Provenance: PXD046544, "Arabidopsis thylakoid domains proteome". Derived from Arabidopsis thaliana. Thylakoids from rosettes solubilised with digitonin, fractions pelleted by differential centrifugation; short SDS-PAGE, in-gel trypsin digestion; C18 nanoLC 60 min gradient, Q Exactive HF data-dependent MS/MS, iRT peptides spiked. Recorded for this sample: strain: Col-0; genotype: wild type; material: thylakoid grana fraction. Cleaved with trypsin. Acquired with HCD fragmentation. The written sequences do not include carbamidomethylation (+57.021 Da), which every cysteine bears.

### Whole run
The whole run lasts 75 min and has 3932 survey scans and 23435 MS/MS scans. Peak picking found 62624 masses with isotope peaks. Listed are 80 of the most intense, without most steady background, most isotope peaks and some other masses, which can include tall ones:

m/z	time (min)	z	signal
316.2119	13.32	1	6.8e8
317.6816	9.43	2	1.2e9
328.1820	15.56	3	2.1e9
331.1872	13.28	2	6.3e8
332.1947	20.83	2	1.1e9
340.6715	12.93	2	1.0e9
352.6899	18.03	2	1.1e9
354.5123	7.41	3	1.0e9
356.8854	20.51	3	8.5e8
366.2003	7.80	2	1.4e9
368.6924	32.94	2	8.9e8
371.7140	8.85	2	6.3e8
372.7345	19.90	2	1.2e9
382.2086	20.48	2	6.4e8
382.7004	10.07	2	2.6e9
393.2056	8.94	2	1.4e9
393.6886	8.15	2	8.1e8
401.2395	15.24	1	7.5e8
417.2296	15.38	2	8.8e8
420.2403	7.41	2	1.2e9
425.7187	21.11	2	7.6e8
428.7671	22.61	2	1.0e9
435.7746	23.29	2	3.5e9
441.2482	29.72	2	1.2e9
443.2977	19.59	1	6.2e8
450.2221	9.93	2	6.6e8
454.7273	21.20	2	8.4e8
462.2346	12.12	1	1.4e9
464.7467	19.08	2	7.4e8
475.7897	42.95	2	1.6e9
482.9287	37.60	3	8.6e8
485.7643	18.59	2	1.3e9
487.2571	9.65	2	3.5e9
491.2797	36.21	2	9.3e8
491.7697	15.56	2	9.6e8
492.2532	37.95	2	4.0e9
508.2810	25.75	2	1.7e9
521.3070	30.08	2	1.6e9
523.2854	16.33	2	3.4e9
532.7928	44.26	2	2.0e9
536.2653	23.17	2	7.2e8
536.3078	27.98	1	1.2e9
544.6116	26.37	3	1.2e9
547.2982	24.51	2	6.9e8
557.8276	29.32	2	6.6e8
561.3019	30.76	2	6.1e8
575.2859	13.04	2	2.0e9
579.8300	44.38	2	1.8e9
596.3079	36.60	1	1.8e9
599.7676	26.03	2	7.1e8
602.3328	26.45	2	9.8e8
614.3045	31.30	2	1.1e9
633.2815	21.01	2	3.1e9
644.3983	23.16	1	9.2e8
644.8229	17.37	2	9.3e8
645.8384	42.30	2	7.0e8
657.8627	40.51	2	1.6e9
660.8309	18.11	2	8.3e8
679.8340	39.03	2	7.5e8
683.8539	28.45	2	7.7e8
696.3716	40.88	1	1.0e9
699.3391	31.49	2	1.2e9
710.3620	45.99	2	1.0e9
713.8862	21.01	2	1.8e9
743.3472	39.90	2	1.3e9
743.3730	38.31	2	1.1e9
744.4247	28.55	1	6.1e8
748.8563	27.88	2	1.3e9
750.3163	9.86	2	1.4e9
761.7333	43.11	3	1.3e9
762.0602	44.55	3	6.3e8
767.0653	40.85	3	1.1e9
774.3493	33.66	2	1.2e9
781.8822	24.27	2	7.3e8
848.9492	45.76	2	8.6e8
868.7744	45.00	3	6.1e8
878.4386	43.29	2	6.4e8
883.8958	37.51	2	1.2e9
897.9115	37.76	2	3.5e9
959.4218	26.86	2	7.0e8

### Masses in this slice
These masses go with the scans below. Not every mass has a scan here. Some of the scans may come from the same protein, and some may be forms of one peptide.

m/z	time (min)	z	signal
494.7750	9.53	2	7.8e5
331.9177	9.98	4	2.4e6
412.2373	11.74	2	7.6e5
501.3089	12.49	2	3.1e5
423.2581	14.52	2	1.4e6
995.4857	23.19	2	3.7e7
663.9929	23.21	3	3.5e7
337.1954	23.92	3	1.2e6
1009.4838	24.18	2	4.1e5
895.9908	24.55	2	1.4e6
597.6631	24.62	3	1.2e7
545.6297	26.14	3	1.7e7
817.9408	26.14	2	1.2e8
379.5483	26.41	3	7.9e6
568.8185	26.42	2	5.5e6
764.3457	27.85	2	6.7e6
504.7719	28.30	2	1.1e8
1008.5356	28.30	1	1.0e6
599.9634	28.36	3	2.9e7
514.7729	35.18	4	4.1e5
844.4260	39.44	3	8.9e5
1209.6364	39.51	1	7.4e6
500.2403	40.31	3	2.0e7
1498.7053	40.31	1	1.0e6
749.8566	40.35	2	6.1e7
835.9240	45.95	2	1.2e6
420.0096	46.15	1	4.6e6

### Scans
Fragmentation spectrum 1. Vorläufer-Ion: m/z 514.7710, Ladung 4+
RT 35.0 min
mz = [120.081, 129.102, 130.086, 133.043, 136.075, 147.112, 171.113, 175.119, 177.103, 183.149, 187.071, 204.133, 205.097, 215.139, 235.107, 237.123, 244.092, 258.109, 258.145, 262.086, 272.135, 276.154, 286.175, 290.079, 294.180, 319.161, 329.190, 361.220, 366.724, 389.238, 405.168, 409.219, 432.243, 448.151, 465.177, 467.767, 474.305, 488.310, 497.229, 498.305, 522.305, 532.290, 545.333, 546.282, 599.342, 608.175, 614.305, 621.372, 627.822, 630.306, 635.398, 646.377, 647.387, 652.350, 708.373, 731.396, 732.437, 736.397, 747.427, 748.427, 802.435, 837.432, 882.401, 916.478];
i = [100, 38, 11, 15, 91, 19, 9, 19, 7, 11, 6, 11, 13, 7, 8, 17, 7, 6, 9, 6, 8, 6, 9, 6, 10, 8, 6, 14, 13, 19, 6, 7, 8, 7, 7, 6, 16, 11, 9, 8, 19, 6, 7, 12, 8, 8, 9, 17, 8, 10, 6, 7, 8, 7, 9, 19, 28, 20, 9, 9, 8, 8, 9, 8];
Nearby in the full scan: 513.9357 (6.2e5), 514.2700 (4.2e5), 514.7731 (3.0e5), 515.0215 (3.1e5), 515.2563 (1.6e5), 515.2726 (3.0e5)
Peptide call: KLTSKADAFEYADQVLEK
Reliability: 90%
What each peak is: 147.112 y1 | 276.154 y2 | 389.238 y3 | 488.310 y4 | 731.396 y6 | 802.435 y7 | 546.282 b10(2+) | 627.822 b11(2+) | 129.102 y1-18 | 130.086 y1-17 | 258.145 y2-18 | 599.342 y5-17 | 258.109 internal ADA | 120.081 Imm-F | 136.075 Imm-Y

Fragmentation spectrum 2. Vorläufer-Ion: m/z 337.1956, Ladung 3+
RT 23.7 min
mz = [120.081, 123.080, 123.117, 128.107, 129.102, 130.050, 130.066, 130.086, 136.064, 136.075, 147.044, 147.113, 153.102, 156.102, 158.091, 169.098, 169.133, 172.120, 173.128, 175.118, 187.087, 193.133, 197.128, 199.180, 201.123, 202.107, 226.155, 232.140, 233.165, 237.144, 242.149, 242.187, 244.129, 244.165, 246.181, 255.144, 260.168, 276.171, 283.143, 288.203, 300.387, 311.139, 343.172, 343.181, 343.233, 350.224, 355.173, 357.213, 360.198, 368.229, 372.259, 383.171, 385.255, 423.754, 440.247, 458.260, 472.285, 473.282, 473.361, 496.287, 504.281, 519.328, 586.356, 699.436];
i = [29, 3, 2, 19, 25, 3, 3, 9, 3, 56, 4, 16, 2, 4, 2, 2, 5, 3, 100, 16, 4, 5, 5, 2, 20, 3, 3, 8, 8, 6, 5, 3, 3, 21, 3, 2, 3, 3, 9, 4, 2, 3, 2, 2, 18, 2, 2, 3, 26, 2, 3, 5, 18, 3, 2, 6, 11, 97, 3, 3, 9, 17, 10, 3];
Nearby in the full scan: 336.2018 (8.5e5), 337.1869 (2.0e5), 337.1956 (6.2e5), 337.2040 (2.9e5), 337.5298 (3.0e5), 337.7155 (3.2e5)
Peptide call: YFLKDPVK
Reliability: 99%
What each peak is: 147.113 y1 | 246.181 y2 | 343.233 y3 | 172.120 y3(2+) | 458.260 y4 | 586.356 y5 | 699.436 y6 | 350.224 y6(2+) | 423.754 y7(2+) | 311.139 b2 | 129.102 y1-18 | 130.086 y1-17 | 440.247 y4-18 | 283.143 a2 | 357.213 internal LKD | 504.281 internal FLKD | 120.081 Imm-F | 136.075 Imm-Y

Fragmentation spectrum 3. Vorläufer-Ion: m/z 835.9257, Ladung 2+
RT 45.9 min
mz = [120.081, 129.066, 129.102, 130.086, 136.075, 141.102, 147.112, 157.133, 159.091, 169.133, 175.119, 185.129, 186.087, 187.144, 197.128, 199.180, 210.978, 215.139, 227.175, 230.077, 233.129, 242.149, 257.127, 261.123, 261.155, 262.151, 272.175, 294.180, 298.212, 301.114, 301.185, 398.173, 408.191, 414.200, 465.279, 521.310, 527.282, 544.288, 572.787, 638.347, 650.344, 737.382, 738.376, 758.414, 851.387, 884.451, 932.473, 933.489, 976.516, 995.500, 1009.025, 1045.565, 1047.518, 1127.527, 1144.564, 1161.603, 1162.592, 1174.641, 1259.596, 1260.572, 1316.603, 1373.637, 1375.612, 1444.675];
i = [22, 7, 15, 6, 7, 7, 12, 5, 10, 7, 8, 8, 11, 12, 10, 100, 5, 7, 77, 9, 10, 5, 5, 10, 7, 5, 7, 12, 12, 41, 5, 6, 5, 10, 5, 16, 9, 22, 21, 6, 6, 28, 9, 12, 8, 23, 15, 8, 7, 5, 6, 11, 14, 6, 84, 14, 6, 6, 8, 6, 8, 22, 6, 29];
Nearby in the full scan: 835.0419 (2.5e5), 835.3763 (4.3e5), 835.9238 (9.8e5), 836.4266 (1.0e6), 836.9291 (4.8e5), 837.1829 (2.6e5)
Peptide call: LLAGGDPYFSENLFK
Reliability: 99%
What each peak is: 147.112 y1 | 294.180 y2 | 521.310 y4 | 650.344 y5 | 737.382 y6 | 884.451 y7 | 1047.518 y8 | 1144.564 y9 | 572.787 y9(2+) | 1259.596 y10 | 1316.603 y11 | 1373.637 y12 | 1444.675 y13 | 227.175 b2 | 298.212 b3 | 527.282 b6 | 129.102 y1-18 | 130.086 y1-17 | 1127.527 y9-17 | 199.180 a2 | 129.066 internal AG | 157.133 internal LA-28 | 185.129 internal LA | 186.087 internal AGG | 230.077 internal GGD | 233.129 internal PY-28 | 242.149 internal LAG | 261.123 internal PY | 301.114 internal AGGD | 398.173 internal YFS | 408.191 internal PYF | 120.081 Imm-F | 136.075 Imm-Y

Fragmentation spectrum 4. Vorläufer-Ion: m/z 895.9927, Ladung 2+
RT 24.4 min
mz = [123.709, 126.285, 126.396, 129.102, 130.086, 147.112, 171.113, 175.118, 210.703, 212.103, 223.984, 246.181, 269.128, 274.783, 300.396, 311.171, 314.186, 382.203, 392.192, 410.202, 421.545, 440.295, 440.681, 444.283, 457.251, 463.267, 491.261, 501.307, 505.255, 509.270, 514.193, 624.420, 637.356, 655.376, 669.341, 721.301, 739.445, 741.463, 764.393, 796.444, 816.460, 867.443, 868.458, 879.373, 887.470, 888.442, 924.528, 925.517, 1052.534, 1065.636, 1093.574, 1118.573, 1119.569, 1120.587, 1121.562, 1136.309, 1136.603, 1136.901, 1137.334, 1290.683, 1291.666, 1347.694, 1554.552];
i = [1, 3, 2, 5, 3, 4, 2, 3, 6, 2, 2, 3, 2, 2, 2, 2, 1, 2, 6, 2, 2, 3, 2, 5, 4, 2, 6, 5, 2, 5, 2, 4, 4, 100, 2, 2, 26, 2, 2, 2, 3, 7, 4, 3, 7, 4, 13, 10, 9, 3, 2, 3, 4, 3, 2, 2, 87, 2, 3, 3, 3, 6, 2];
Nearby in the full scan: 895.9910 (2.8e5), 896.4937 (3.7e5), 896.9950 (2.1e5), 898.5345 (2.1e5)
Peptide call: RLVAAIDGQPDPGGPTVK
Reliability: 99%
What each peak is: 147.112 y1 | 246.181 y2 | 444.283 y4 | 501.307 y5 | 655.376 y7 | 867.443 y9 | 1052.534 y11 | 440.295 b4 | 624.420 b6 | 739.445 b7 | 924.528 b9 | 1136.603 b11 | 1290.683 b13 | 1347.694 b14 | 129.102 y1-18 | 130.086 y1-17 | 637.356 y7-18 | 1118.573 b11-18 | 1119.569 b11-17 | 764.393 b16-18(2+) | 887.470 p-17(2+) | 171.113 internal VA | 212.103 internal PGG | 410.202 internal PGGPT | 509.270 internal PGGPTV

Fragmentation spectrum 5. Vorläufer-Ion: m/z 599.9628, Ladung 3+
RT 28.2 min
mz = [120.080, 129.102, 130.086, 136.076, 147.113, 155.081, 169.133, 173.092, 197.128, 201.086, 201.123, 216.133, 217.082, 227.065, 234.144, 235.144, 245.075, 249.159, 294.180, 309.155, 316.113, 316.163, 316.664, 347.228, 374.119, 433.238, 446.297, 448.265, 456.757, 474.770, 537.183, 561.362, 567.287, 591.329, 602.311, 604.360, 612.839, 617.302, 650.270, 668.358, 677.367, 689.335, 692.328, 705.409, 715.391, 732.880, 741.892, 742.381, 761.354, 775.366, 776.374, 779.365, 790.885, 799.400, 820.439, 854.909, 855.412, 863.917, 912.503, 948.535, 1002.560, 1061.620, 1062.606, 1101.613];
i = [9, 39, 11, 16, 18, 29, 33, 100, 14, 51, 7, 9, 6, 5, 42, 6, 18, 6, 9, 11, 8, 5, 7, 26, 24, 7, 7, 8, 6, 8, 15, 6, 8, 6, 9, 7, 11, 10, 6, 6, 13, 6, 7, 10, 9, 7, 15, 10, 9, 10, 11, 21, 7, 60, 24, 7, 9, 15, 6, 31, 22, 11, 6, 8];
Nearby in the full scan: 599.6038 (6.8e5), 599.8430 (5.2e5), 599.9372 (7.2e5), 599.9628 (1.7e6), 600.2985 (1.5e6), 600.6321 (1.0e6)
Peptide call: ATATSASLFSTVSSSYSK with an M+3 precursor
Reliability: 40%
Also possible: M[+15.9949]KTNGEVMEQSTIVSK - 20%
More than one sequence is compatible with the scan.
What each peak is (first sequence): 147.113 y1 | 234.144 y2 | 776.374 y15(2+) | 173.092 b2 | 129.102 y1-18 | 130.086 y1-17 | 155.081 b2-18 | 216.133 a3 | 120.080 Imm-F | 136.076 Imm-Y

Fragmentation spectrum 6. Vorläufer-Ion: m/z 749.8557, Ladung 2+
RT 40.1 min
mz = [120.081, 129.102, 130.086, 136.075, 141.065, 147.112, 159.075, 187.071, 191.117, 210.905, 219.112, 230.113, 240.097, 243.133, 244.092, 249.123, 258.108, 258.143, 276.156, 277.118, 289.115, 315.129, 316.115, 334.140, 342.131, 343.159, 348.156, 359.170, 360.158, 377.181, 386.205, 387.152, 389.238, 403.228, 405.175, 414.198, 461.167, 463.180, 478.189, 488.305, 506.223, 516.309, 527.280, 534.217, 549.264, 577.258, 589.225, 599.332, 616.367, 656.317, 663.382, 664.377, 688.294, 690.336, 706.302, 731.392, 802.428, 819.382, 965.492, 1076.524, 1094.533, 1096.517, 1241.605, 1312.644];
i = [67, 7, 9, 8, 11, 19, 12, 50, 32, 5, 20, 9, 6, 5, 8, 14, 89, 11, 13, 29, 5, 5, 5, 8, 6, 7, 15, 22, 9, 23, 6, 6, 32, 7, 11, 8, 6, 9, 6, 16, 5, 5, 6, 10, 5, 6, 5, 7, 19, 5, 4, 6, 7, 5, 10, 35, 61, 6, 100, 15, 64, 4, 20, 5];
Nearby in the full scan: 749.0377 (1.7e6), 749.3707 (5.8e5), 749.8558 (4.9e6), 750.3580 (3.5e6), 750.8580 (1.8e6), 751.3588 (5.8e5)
Compared with scan 1, this peptide measures about 557.36 Da lighter. The peaks in common include scan 1's y1, y2, y3, y4, y6 and y7.
Peptide call: ADAFEYADQVLEK
Reliability: 99%
What each peak is: 147.112 y1 | 276.156 y2 | 389.238 y3 | 488.305 y4 | 616.367 y5 | 731.392 y6 | 802.428 y7 | 965.492 y8 | 1094.533 y9 | 1241.605 y10 | 1312.644 y11 | 187.071 b2 | 258.108 b3 | 405.175 b4 | 534.217 b5 | 129.102 y1-18 | 130.086 y1-17 | 258.143 y2-18 | 599.332 y5-17 | 1076.524 y9-18 | 240.097 b3-18 | 159.075 a2 | 230.113 a3 | 377.181 a4 | 506.223 a5 | 191.117 internal AF-28 | 219.112 internal AF | 243.133 internal LE | 244.092 internal DQ | 249.123 internal FE-28 | 277.118 internal FE | 315.129 internal ADQ | 334.140 internal DAF | 343.159 internal DQV | 348.156 internal AFE | 414.198 internal ADQV | 463.180 internal DAFE | 478.189 internal YADQ | 120.081 Imm-F | 136.075 Imm-Y

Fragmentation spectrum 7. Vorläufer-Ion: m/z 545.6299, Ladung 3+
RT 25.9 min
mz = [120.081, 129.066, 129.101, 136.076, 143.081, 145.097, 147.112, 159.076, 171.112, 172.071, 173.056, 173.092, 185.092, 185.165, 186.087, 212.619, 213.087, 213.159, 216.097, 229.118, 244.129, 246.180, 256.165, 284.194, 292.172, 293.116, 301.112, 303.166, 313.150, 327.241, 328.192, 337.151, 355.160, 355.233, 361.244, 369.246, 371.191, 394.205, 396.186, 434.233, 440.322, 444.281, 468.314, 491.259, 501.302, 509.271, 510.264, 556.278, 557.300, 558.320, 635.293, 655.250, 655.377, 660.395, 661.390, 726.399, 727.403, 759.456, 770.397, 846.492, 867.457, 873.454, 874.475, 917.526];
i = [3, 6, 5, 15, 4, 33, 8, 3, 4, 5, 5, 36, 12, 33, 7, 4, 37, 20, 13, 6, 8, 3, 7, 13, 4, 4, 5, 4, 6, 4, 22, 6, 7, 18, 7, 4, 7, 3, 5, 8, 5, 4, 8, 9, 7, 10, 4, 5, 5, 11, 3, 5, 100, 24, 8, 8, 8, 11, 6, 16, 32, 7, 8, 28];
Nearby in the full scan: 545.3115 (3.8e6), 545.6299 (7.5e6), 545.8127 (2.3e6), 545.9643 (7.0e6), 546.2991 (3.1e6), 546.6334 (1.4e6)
Compared with scan 4, this peptide measures about 156.10 Da lighter. Shared peaks include scan 4's y1, y2, y4, y5, y7 and y9. Moved by the same mass: that scan's b4 to 284.194 (b3 here), b6 to 468.314 (b5 here).
Peptide call: LVAAIDGQPDPGGPTVK
Reliability: 99%
What each peak is: 147.112 y1 | 246.180 y2 | 444.281 y4 | 501.302 y5 | 558.320 y6 | 655.377 y7 | 328.192 y7(2+) | 770.397 y8 | 867.457 y9 | 434.233 y9(2+) | 213.159 b2 | 284.194 b3 | 355.233 b4 | 468.314 b5 | 129.101 y1-18 | 185.165 a2 | 327.241 a4 | 440.322 a5 | 256.165 internal AAI | 301.112 internal DGQ | 313.150 internal GGPT | 371.191 internal AAID | 509.271 internal PGGPTV

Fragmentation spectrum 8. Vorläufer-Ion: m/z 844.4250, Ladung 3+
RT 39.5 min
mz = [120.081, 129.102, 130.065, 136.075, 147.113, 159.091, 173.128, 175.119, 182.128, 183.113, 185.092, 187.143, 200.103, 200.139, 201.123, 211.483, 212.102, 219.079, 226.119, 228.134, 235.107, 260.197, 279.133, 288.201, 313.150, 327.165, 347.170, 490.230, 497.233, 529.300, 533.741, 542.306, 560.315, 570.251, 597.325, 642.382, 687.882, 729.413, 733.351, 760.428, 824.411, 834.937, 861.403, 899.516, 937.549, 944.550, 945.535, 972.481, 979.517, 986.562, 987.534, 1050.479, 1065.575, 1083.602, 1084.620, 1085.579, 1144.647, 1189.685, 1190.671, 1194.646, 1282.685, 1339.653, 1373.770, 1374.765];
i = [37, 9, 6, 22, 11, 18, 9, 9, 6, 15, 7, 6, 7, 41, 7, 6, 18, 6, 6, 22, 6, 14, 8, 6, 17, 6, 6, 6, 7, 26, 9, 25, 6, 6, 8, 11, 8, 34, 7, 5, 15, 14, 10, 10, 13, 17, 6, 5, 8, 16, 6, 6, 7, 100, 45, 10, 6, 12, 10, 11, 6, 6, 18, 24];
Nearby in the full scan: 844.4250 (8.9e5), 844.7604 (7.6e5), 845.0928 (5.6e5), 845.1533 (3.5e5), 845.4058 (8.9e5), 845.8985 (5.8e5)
Peptide call: NLN[+0.9840]GSTPQTTSFAQPSGISLGPDLK
Reliability: 85%
What each peak is: 147.113 y1 | 260.197 y2 | 529.300 y5 | 642.382 y6 | 729.413 y7 | 899.516 y9 | 986.562 y10 | 1083.602 y11 | 542.306 y11(2+) | 228.134 b2 | 129.102 y1-18 | 1194.646 y12-17 | 597.325 y12-18(2+) | 570.251 b6-18 | 200.139 a2 | 173.128 internal IS-28 | 183.113 internal IS-18 | 185.092 internal PS | 200.103 internal AQ | 201.123 internal IS | 226.119 internal PQ | 235.107 internal SF | 313.150 internal QPS | 327.165 internal TPQ | 347.170 internal FAQ | 120.081 Imm-F

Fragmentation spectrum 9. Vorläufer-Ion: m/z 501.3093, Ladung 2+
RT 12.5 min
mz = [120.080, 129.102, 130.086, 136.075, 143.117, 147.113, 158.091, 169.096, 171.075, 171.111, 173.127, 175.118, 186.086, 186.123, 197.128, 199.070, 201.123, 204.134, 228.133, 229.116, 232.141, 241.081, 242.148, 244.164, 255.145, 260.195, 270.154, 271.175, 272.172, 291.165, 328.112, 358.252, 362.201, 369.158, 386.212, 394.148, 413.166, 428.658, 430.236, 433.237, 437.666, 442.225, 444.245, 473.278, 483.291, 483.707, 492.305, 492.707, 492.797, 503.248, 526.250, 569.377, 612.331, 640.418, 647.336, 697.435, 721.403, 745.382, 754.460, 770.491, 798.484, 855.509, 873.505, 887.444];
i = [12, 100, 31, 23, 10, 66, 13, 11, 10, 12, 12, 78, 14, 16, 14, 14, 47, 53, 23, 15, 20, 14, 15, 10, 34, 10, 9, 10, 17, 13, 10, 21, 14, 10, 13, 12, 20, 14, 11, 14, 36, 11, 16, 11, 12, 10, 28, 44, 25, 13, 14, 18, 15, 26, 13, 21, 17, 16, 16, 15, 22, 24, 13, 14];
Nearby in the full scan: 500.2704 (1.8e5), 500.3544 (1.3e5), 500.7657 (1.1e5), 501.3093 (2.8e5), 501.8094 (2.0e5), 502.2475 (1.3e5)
Peptide call: RVVTLAGTGK
Reliability: 99%
What each peak is: 147.113 y1 | 204.134 y2 | 362.201 y4 | 433.237 y5 | 569.377 b5 | 640.418 b6 | 697.435 b7 | 798.484 b8 | 855.509 b9 | 129.102 y1-18 | 130.086 y1-17 | 186.123 y2-18 | 770.491 a8 | 492.305 p-18(2+) | 492.797 p-17(2+) | 242.148 internal LAG

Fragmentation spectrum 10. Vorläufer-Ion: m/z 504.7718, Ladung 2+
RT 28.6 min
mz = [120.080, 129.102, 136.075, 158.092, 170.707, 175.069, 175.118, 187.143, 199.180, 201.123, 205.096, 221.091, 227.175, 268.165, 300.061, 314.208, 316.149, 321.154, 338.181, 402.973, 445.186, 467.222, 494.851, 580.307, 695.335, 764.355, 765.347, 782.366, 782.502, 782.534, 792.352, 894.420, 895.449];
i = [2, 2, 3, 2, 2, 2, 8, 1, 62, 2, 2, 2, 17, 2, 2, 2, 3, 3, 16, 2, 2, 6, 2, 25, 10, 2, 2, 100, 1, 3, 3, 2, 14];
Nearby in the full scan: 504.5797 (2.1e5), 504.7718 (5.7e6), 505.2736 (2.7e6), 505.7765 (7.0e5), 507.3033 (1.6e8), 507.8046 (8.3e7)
Peptide call: LLSDLEYR
Reliability: 99%
What each peak is: 175.118 y1 | 338.181 y2 | 467.222 y3 | 580.307 y4 | 695.335 y5 | 782.366 y6 | 895.449 y7 | 227.175 b2 | 314.208 b3 | 158.092 y1-17 | 321.154 y2-17 | 764.355 y6-18 | 765.347 y6-17 | 199.180 a2 | 201.123 internal LS | 316.149 internal LSD | 136.075 Imm-Y

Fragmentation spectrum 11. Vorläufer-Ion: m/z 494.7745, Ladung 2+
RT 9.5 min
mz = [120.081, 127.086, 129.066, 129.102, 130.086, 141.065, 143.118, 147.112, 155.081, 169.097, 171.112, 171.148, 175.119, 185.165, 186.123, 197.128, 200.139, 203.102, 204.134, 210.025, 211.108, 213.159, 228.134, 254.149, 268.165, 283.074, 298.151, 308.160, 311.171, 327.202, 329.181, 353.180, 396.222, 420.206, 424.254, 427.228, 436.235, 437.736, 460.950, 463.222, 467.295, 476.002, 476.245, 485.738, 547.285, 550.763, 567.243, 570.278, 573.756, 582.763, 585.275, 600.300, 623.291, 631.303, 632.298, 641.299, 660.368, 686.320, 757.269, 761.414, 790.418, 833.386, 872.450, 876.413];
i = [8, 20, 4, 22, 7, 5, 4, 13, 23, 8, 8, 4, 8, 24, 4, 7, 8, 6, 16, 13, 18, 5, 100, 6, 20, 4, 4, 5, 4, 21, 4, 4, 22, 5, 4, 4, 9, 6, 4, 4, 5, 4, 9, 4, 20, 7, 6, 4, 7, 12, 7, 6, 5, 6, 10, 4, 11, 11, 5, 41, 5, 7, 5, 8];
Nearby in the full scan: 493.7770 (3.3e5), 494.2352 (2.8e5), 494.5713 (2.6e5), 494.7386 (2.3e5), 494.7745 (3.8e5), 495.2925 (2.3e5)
Peptide call: VQTLAGNGTK
Reliability: 98%
What each peak is: 147.112 y1 | 476.245 y5 | 547.285 y6 | 660.368 y7 | 761.414 y8 | 228.134 b2 | 329.181 b3 | 129.102 y1-18 | 130.086 y1-17 | 872.450 y9-17 | 436.235 y9-18(2+) | 211.108 b2-17 | 311.171 b3-18 | 424.254 b4-18 | 200.139 a2

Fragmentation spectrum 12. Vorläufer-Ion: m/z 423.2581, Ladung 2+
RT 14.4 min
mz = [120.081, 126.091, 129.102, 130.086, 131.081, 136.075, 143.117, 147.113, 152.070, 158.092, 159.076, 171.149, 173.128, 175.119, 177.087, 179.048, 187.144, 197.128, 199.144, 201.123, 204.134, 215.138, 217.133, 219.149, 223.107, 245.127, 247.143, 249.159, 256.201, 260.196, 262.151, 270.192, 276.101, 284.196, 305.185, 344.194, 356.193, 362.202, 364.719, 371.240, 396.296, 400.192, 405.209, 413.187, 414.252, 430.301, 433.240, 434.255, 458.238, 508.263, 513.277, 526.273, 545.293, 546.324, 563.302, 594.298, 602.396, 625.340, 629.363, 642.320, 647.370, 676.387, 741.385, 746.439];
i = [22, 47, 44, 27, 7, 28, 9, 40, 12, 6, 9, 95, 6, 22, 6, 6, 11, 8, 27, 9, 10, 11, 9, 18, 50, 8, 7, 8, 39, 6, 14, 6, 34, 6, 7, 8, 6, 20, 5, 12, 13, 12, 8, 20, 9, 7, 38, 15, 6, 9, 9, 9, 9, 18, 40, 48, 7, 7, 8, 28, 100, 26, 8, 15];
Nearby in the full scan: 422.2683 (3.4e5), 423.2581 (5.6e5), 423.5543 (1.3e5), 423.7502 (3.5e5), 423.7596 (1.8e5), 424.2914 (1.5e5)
Relative to scan 9, this peptide measures about 156.10 Da lighter. Shared peaks include that scan's y1, y2, y4 and y5.
Peptide call: VVTLAGTGK
Reliability: 99%
What each peak is: 147.113 y1 | 204.134 y2 | 305.185 y3 | 362.202 y4 | 433.240 y5 | 546.324 y6 | 647.370 y7 | 746.439 y8 | 199.144 b2 | 129.102 y1-18 | 130.086 y1-17 | 344.194 y4-18 | 629.363 y7-18 | 364.719 y8-18(2+) | 171.149 a2 | 414.252 p-18(2+)

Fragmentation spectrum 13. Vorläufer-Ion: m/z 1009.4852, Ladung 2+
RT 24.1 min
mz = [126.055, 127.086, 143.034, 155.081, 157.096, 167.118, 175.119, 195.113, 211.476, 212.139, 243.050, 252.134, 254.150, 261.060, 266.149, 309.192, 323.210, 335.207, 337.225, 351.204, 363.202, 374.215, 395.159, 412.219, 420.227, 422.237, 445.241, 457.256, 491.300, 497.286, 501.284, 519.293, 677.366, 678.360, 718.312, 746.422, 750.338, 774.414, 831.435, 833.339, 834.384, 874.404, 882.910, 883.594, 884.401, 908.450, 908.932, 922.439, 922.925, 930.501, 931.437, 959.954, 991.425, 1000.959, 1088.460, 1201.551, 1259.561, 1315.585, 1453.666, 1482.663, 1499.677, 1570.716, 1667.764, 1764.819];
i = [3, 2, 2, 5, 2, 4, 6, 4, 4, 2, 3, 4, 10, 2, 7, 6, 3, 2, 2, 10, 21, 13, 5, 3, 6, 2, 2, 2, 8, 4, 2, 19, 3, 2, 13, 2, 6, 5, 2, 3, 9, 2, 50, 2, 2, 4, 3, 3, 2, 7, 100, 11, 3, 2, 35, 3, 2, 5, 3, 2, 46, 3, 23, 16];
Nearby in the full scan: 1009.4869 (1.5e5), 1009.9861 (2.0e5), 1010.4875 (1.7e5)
Peptide call: VGPPPAPSGGLPGTDNS[+27.9949]DQAR
Reliability: 85%
What each peak is: 175.119 y1 | 374.215 y3 | 718.312 y6 | 833.339 y7 | 1088.460 y10 | 1201.551 y11 | 1315.585 y13 | 1499.677 y15 | 750.338 y15(2+) | 1570.716 y16 | 1667.764 y17 | 834.384 y17(2+) | 1764.819 y18 | 882.910 y18(2+) | 931.437 y19(2+) | 959.954 y20(2+) | 157.096 b2 | 254.150 b3 | 351.204 b4 | 519.293 b6 | 930.501 b11 | 1482.663 y15-17 | 874.404 y18-17(2+) | 922.439 y19-18(2+) | 922.925 y19-17(2+) | 501.284 b6-18 | 323.210 a4 | 491.300 a6 | 1000.959 p-17(2+) | 127.086 internal GP-28 | 155.081 internal GP | 167.118 internal PP-28 | 195.113 internal PP | 252.134 internal GPP | 266.149 internal PPA | 363.202 internal PPPA | 412.219 internal PSGGL

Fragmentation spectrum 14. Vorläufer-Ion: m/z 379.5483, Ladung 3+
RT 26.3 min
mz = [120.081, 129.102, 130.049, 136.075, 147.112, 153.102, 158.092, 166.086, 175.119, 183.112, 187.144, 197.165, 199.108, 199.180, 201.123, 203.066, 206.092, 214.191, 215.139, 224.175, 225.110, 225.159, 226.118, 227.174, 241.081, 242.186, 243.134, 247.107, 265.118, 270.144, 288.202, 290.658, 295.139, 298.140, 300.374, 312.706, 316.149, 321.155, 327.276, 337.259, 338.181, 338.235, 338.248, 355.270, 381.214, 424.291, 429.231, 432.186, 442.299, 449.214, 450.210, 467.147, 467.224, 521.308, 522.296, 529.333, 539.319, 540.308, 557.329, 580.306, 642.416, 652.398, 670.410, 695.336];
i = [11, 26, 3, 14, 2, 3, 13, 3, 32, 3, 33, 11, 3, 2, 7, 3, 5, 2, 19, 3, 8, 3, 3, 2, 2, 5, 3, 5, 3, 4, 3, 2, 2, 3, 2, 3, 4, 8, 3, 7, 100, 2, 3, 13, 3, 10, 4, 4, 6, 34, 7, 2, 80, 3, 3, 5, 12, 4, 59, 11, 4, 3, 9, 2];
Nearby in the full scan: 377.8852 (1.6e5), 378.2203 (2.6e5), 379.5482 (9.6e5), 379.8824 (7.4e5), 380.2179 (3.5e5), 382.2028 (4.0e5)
Compared with scan 10, this peptide measures about 128.09 Da heavier. The peaks in common include scan 10's y1, y2, y3, y4 and y5. Shifted by that mass: scan 10's b2 to 355.270 (b3 here), b3 to 442.299 (b4 here).
Peptide call: KLLSDLEYR
Reliability: 99%
What each peak is: 175.119 y1 | 338.181 y2 | 467.224 y3 | 580.306 y4 | 290.658 y4(2+) | 695.336 y5 | 242.186 b2 | 355.270 b3 | 442.299 b4 | 557.329 b5 | 670.410 b6 | 158.092 y1-17 | 321.155 y2-17 | 449.214 y3-18 | 225.110 y3-18(2+) | 224.175 b2-18 | 225.159 b2-17 | 337.259 b3-18 | 424.291 b4-18 | 539.319 b5-18 | 652.398 b6-18 | 214.191 a2 | 327.276 a3 | 529.333 a5 | 642.416 a6 | 183.112 internal LS-18 | 199.180 internal LL-28 | 201.123 internal LS | 203.066 internal SD | 215.139 internal LE-28 | 227.174 internal LL | 243.134 internal LE | 298.140 internal LSD-18 | 316.149 internal LSD | 429.231 internal LLSD | 136.075 Imm-Y

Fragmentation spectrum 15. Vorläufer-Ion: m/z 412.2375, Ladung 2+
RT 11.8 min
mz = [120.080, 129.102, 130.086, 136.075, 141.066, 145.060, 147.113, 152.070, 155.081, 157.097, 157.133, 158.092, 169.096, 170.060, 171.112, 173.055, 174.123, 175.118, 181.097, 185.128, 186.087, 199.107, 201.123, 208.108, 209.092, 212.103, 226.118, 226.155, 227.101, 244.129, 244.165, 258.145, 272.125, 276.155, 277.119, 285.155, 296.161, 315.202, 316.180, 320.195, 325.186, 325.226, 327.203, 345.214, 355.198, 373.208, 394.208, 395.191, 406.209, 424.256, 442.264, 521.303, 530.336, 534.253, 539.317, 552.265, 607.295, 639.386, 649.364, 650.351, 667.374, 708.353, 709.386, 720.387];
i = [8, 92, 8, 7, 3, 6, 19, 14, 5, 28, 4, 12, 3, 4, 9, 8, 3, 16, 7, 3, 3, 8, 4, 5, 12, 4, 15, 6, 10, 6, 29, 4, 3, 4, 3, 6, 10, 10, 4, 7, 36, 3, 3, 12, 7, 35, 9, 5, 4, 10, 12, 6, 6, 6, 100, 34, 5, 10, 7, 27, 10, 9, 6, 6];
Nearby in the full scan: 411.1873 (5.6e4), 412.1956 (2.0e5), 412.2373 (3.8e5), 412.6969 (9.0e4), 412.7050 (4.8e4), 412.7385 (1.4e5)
Peptide call: GVQPPTPK
Reliability: 99%
What each peak is: 147.113 y1 | 244.165 y2 | 345.214 y3 | 442.264 y4 | 539.317 y5 | 667.374 y6 | 157.097 b2 | 285.155 b3 | 130.086 y1-17 | 226.155 y2-18 | 327.203 y3-18 | 424.256 y4-18 | 521.303 y5-18 | 649.364 y6-18 | 650.351 y6-17 | 325.186 y6-18(2+) | 129.102 a2 | 171.112 internal PT-28 | 181.097 internal PT-18 | 199.107 internal PT | 226.118 internal QP | 296.161 internal PPT

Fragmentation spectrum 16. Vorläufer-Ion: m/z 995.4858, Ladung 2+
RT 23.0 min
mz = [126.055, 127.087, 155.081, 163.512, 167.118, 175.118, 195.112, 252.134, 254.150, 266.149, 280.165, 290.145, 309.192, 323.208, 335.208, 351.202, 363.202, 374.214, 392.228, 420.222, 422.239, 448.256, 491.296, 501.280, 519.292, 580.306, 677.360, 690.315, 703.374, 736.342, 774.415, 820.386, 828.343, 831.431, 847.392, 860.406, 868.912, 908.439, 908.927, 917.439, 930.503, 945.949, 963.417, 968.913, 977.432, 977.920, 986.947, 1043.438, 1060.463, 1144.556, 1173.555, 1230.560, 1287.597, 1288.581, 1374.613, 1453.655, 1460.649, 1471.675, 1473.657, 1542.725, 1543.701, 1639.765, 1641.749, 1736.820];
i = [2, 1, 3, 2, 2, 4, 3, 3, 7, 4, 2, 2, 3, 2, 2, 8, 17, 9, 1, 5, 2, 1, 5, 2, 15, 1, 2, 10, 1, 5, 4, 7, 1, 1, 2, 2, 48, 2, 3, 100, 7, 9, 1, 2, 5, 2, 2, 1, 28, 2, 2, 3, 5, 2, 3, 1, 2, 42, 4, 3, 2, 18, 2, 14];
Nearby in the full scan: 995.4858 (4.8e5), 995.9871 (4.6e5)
Compared with scan 13, this peptide measures about 28.00 Da lighter. The peaks in common include scan 13's b3, b4, b6, b11, y1 and y3. Shifted by that mass: that scan's y6 to 690.315, y10 to 1060.463, y11 to 1173.555, y13 to 1287.597, y15 to 1471.675.
Peptide call: VGPPPAPSGGLPGTDNSDQAR
Reliability: 99%
What each peak is: 175.118 y1 | 374.214 y3 | 690.315 y6 | 963.417 y9 | 1060.463 y10 | 1173.555 y11 | 1230.560 y12 | 1287.597 y13 | 1374.613 y14 | 1471.675 y15 | 736.342 y15(2+) | 1542.725 y16 | 1639.765 y17 | 820.386 y17(2+) | 1736.820 y18 | 868.912 y18(2+) | 917.439 y19(2+) | 945.949 y20(2+) | 254.150 b3 | 351.202 b4 | 448.256 b5 | 519.292 b6 | 703.374 b8 | 930.503 b11 | 1043.438 y10-17 | 1453.655 y15-18 | 860.406 y18-17(2+) | 908.439 y19-18(2+) | 908.927 y19-17(2+) | 501.280 b6-18 | 323.208 a4 | 491.296 a6 | 127.087 internal GP-28 | 155.081 internal GP | 167.118 internal PP-28 | 195.112 internal PP | 252.134 internal GPP | 266.149 internal PPA | 363.202 internal PPPA

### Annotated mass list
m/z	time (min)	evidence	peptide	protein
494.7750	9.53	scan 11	VQTLAGNGTK	SOQ1
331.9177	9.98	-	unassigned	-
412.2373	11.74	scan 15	GVQPPTPK	SOQ1
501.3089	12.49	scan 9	RVVTLAGTGK	SOQ1
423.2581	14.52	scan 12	VVTLAGTGK	SOQ1
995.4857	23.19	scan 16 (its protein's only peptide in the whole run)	VGPPPAPSGGLPGTDNSDQAR	16 kDa subunit of oxygen evolving system of photosystem II (A0A178UY46) (rests on one peptide)
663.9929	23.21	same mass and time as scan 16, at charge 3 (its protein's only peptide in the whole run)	VGPPPAPSGGLPGTDNSDQAR	16 kDa subunit of oxygen evolving system of photosystem II (A0A178UY46) (rests on one peptide)
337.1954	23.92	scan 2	YFLKDPVK	CHLG
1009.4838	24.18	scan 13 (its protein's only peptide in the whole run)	VGPPPAPSGGLPGTDNS[+27.9949]DQAR	16 kDa subunit of oxygen evolving system of photosystem II (A0A178UY46) (rests on one peptide)
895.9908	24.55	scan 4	RLVAAIDGQPDPGGPTVK	At1g54780
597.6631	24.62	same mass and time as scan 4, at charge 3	RLVAAIDGQPDPGGPTVK	At1g54780
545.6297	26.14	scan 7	LVAAIDGQPDPGGPTVK	At1g54780
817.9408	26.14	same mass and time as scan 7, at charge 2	LVAAIDGQPDPGGPTVK	At1g54780
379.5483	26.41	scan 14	KLLSDLEYR	At1g54780
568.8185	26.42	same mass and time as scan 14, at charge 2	KLLSDLEYR	At1g54780
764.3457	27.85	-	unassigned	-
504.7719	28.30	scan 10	LLSDLEYR	At1g54780
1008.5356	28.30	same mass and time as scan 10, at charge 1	LLSDLEYR	At1g54780
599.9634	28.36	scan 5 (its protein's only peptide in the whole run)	ATATSASLFSTVSSSYSK with an M+3 precursor (only a guess)	At3g47520, if the peptide is right (rests on one peptide)
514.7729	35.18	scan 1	KLTSKADAFEYADQVLEK	At1g54780
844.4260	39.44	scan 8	NLN[+0.9840]GSTPQTTSFAQPSGISLGPDLK	SOQ1
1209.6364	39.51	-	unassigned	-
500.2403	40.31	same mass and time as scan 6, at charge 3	ADAFEYADQVLEK	At1g54780
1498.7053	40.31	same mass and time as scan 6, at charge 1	ADAFEYADQVLEK	At1g54780
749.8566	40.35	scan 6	ADAFEYADQVLEK	At1g54780
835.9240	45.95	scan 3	LLAGGDPYFSENLFK	SOQ1
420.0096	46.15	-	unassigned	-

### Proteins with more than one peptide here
- Scans 1, 4, 6, 7, 10 and 14: 6 peptides of UPF0603 protein At1g54780, chloroplastic (At1g54780, Q9ZVL6). These scans cover residues 117-125, 137-154 and 221-238 of its 285 residues.
- Scans 3, 8, 9, 11, 12 and 15: 6 peptides of Protein SUPPRESSOR OF QUENCHING 1, chloroplastic (SOQ1, Q8VZ10). These scans cover residues 657-666, 727-751, 775-789, 835-844 and 901-908 of its 1055 residues.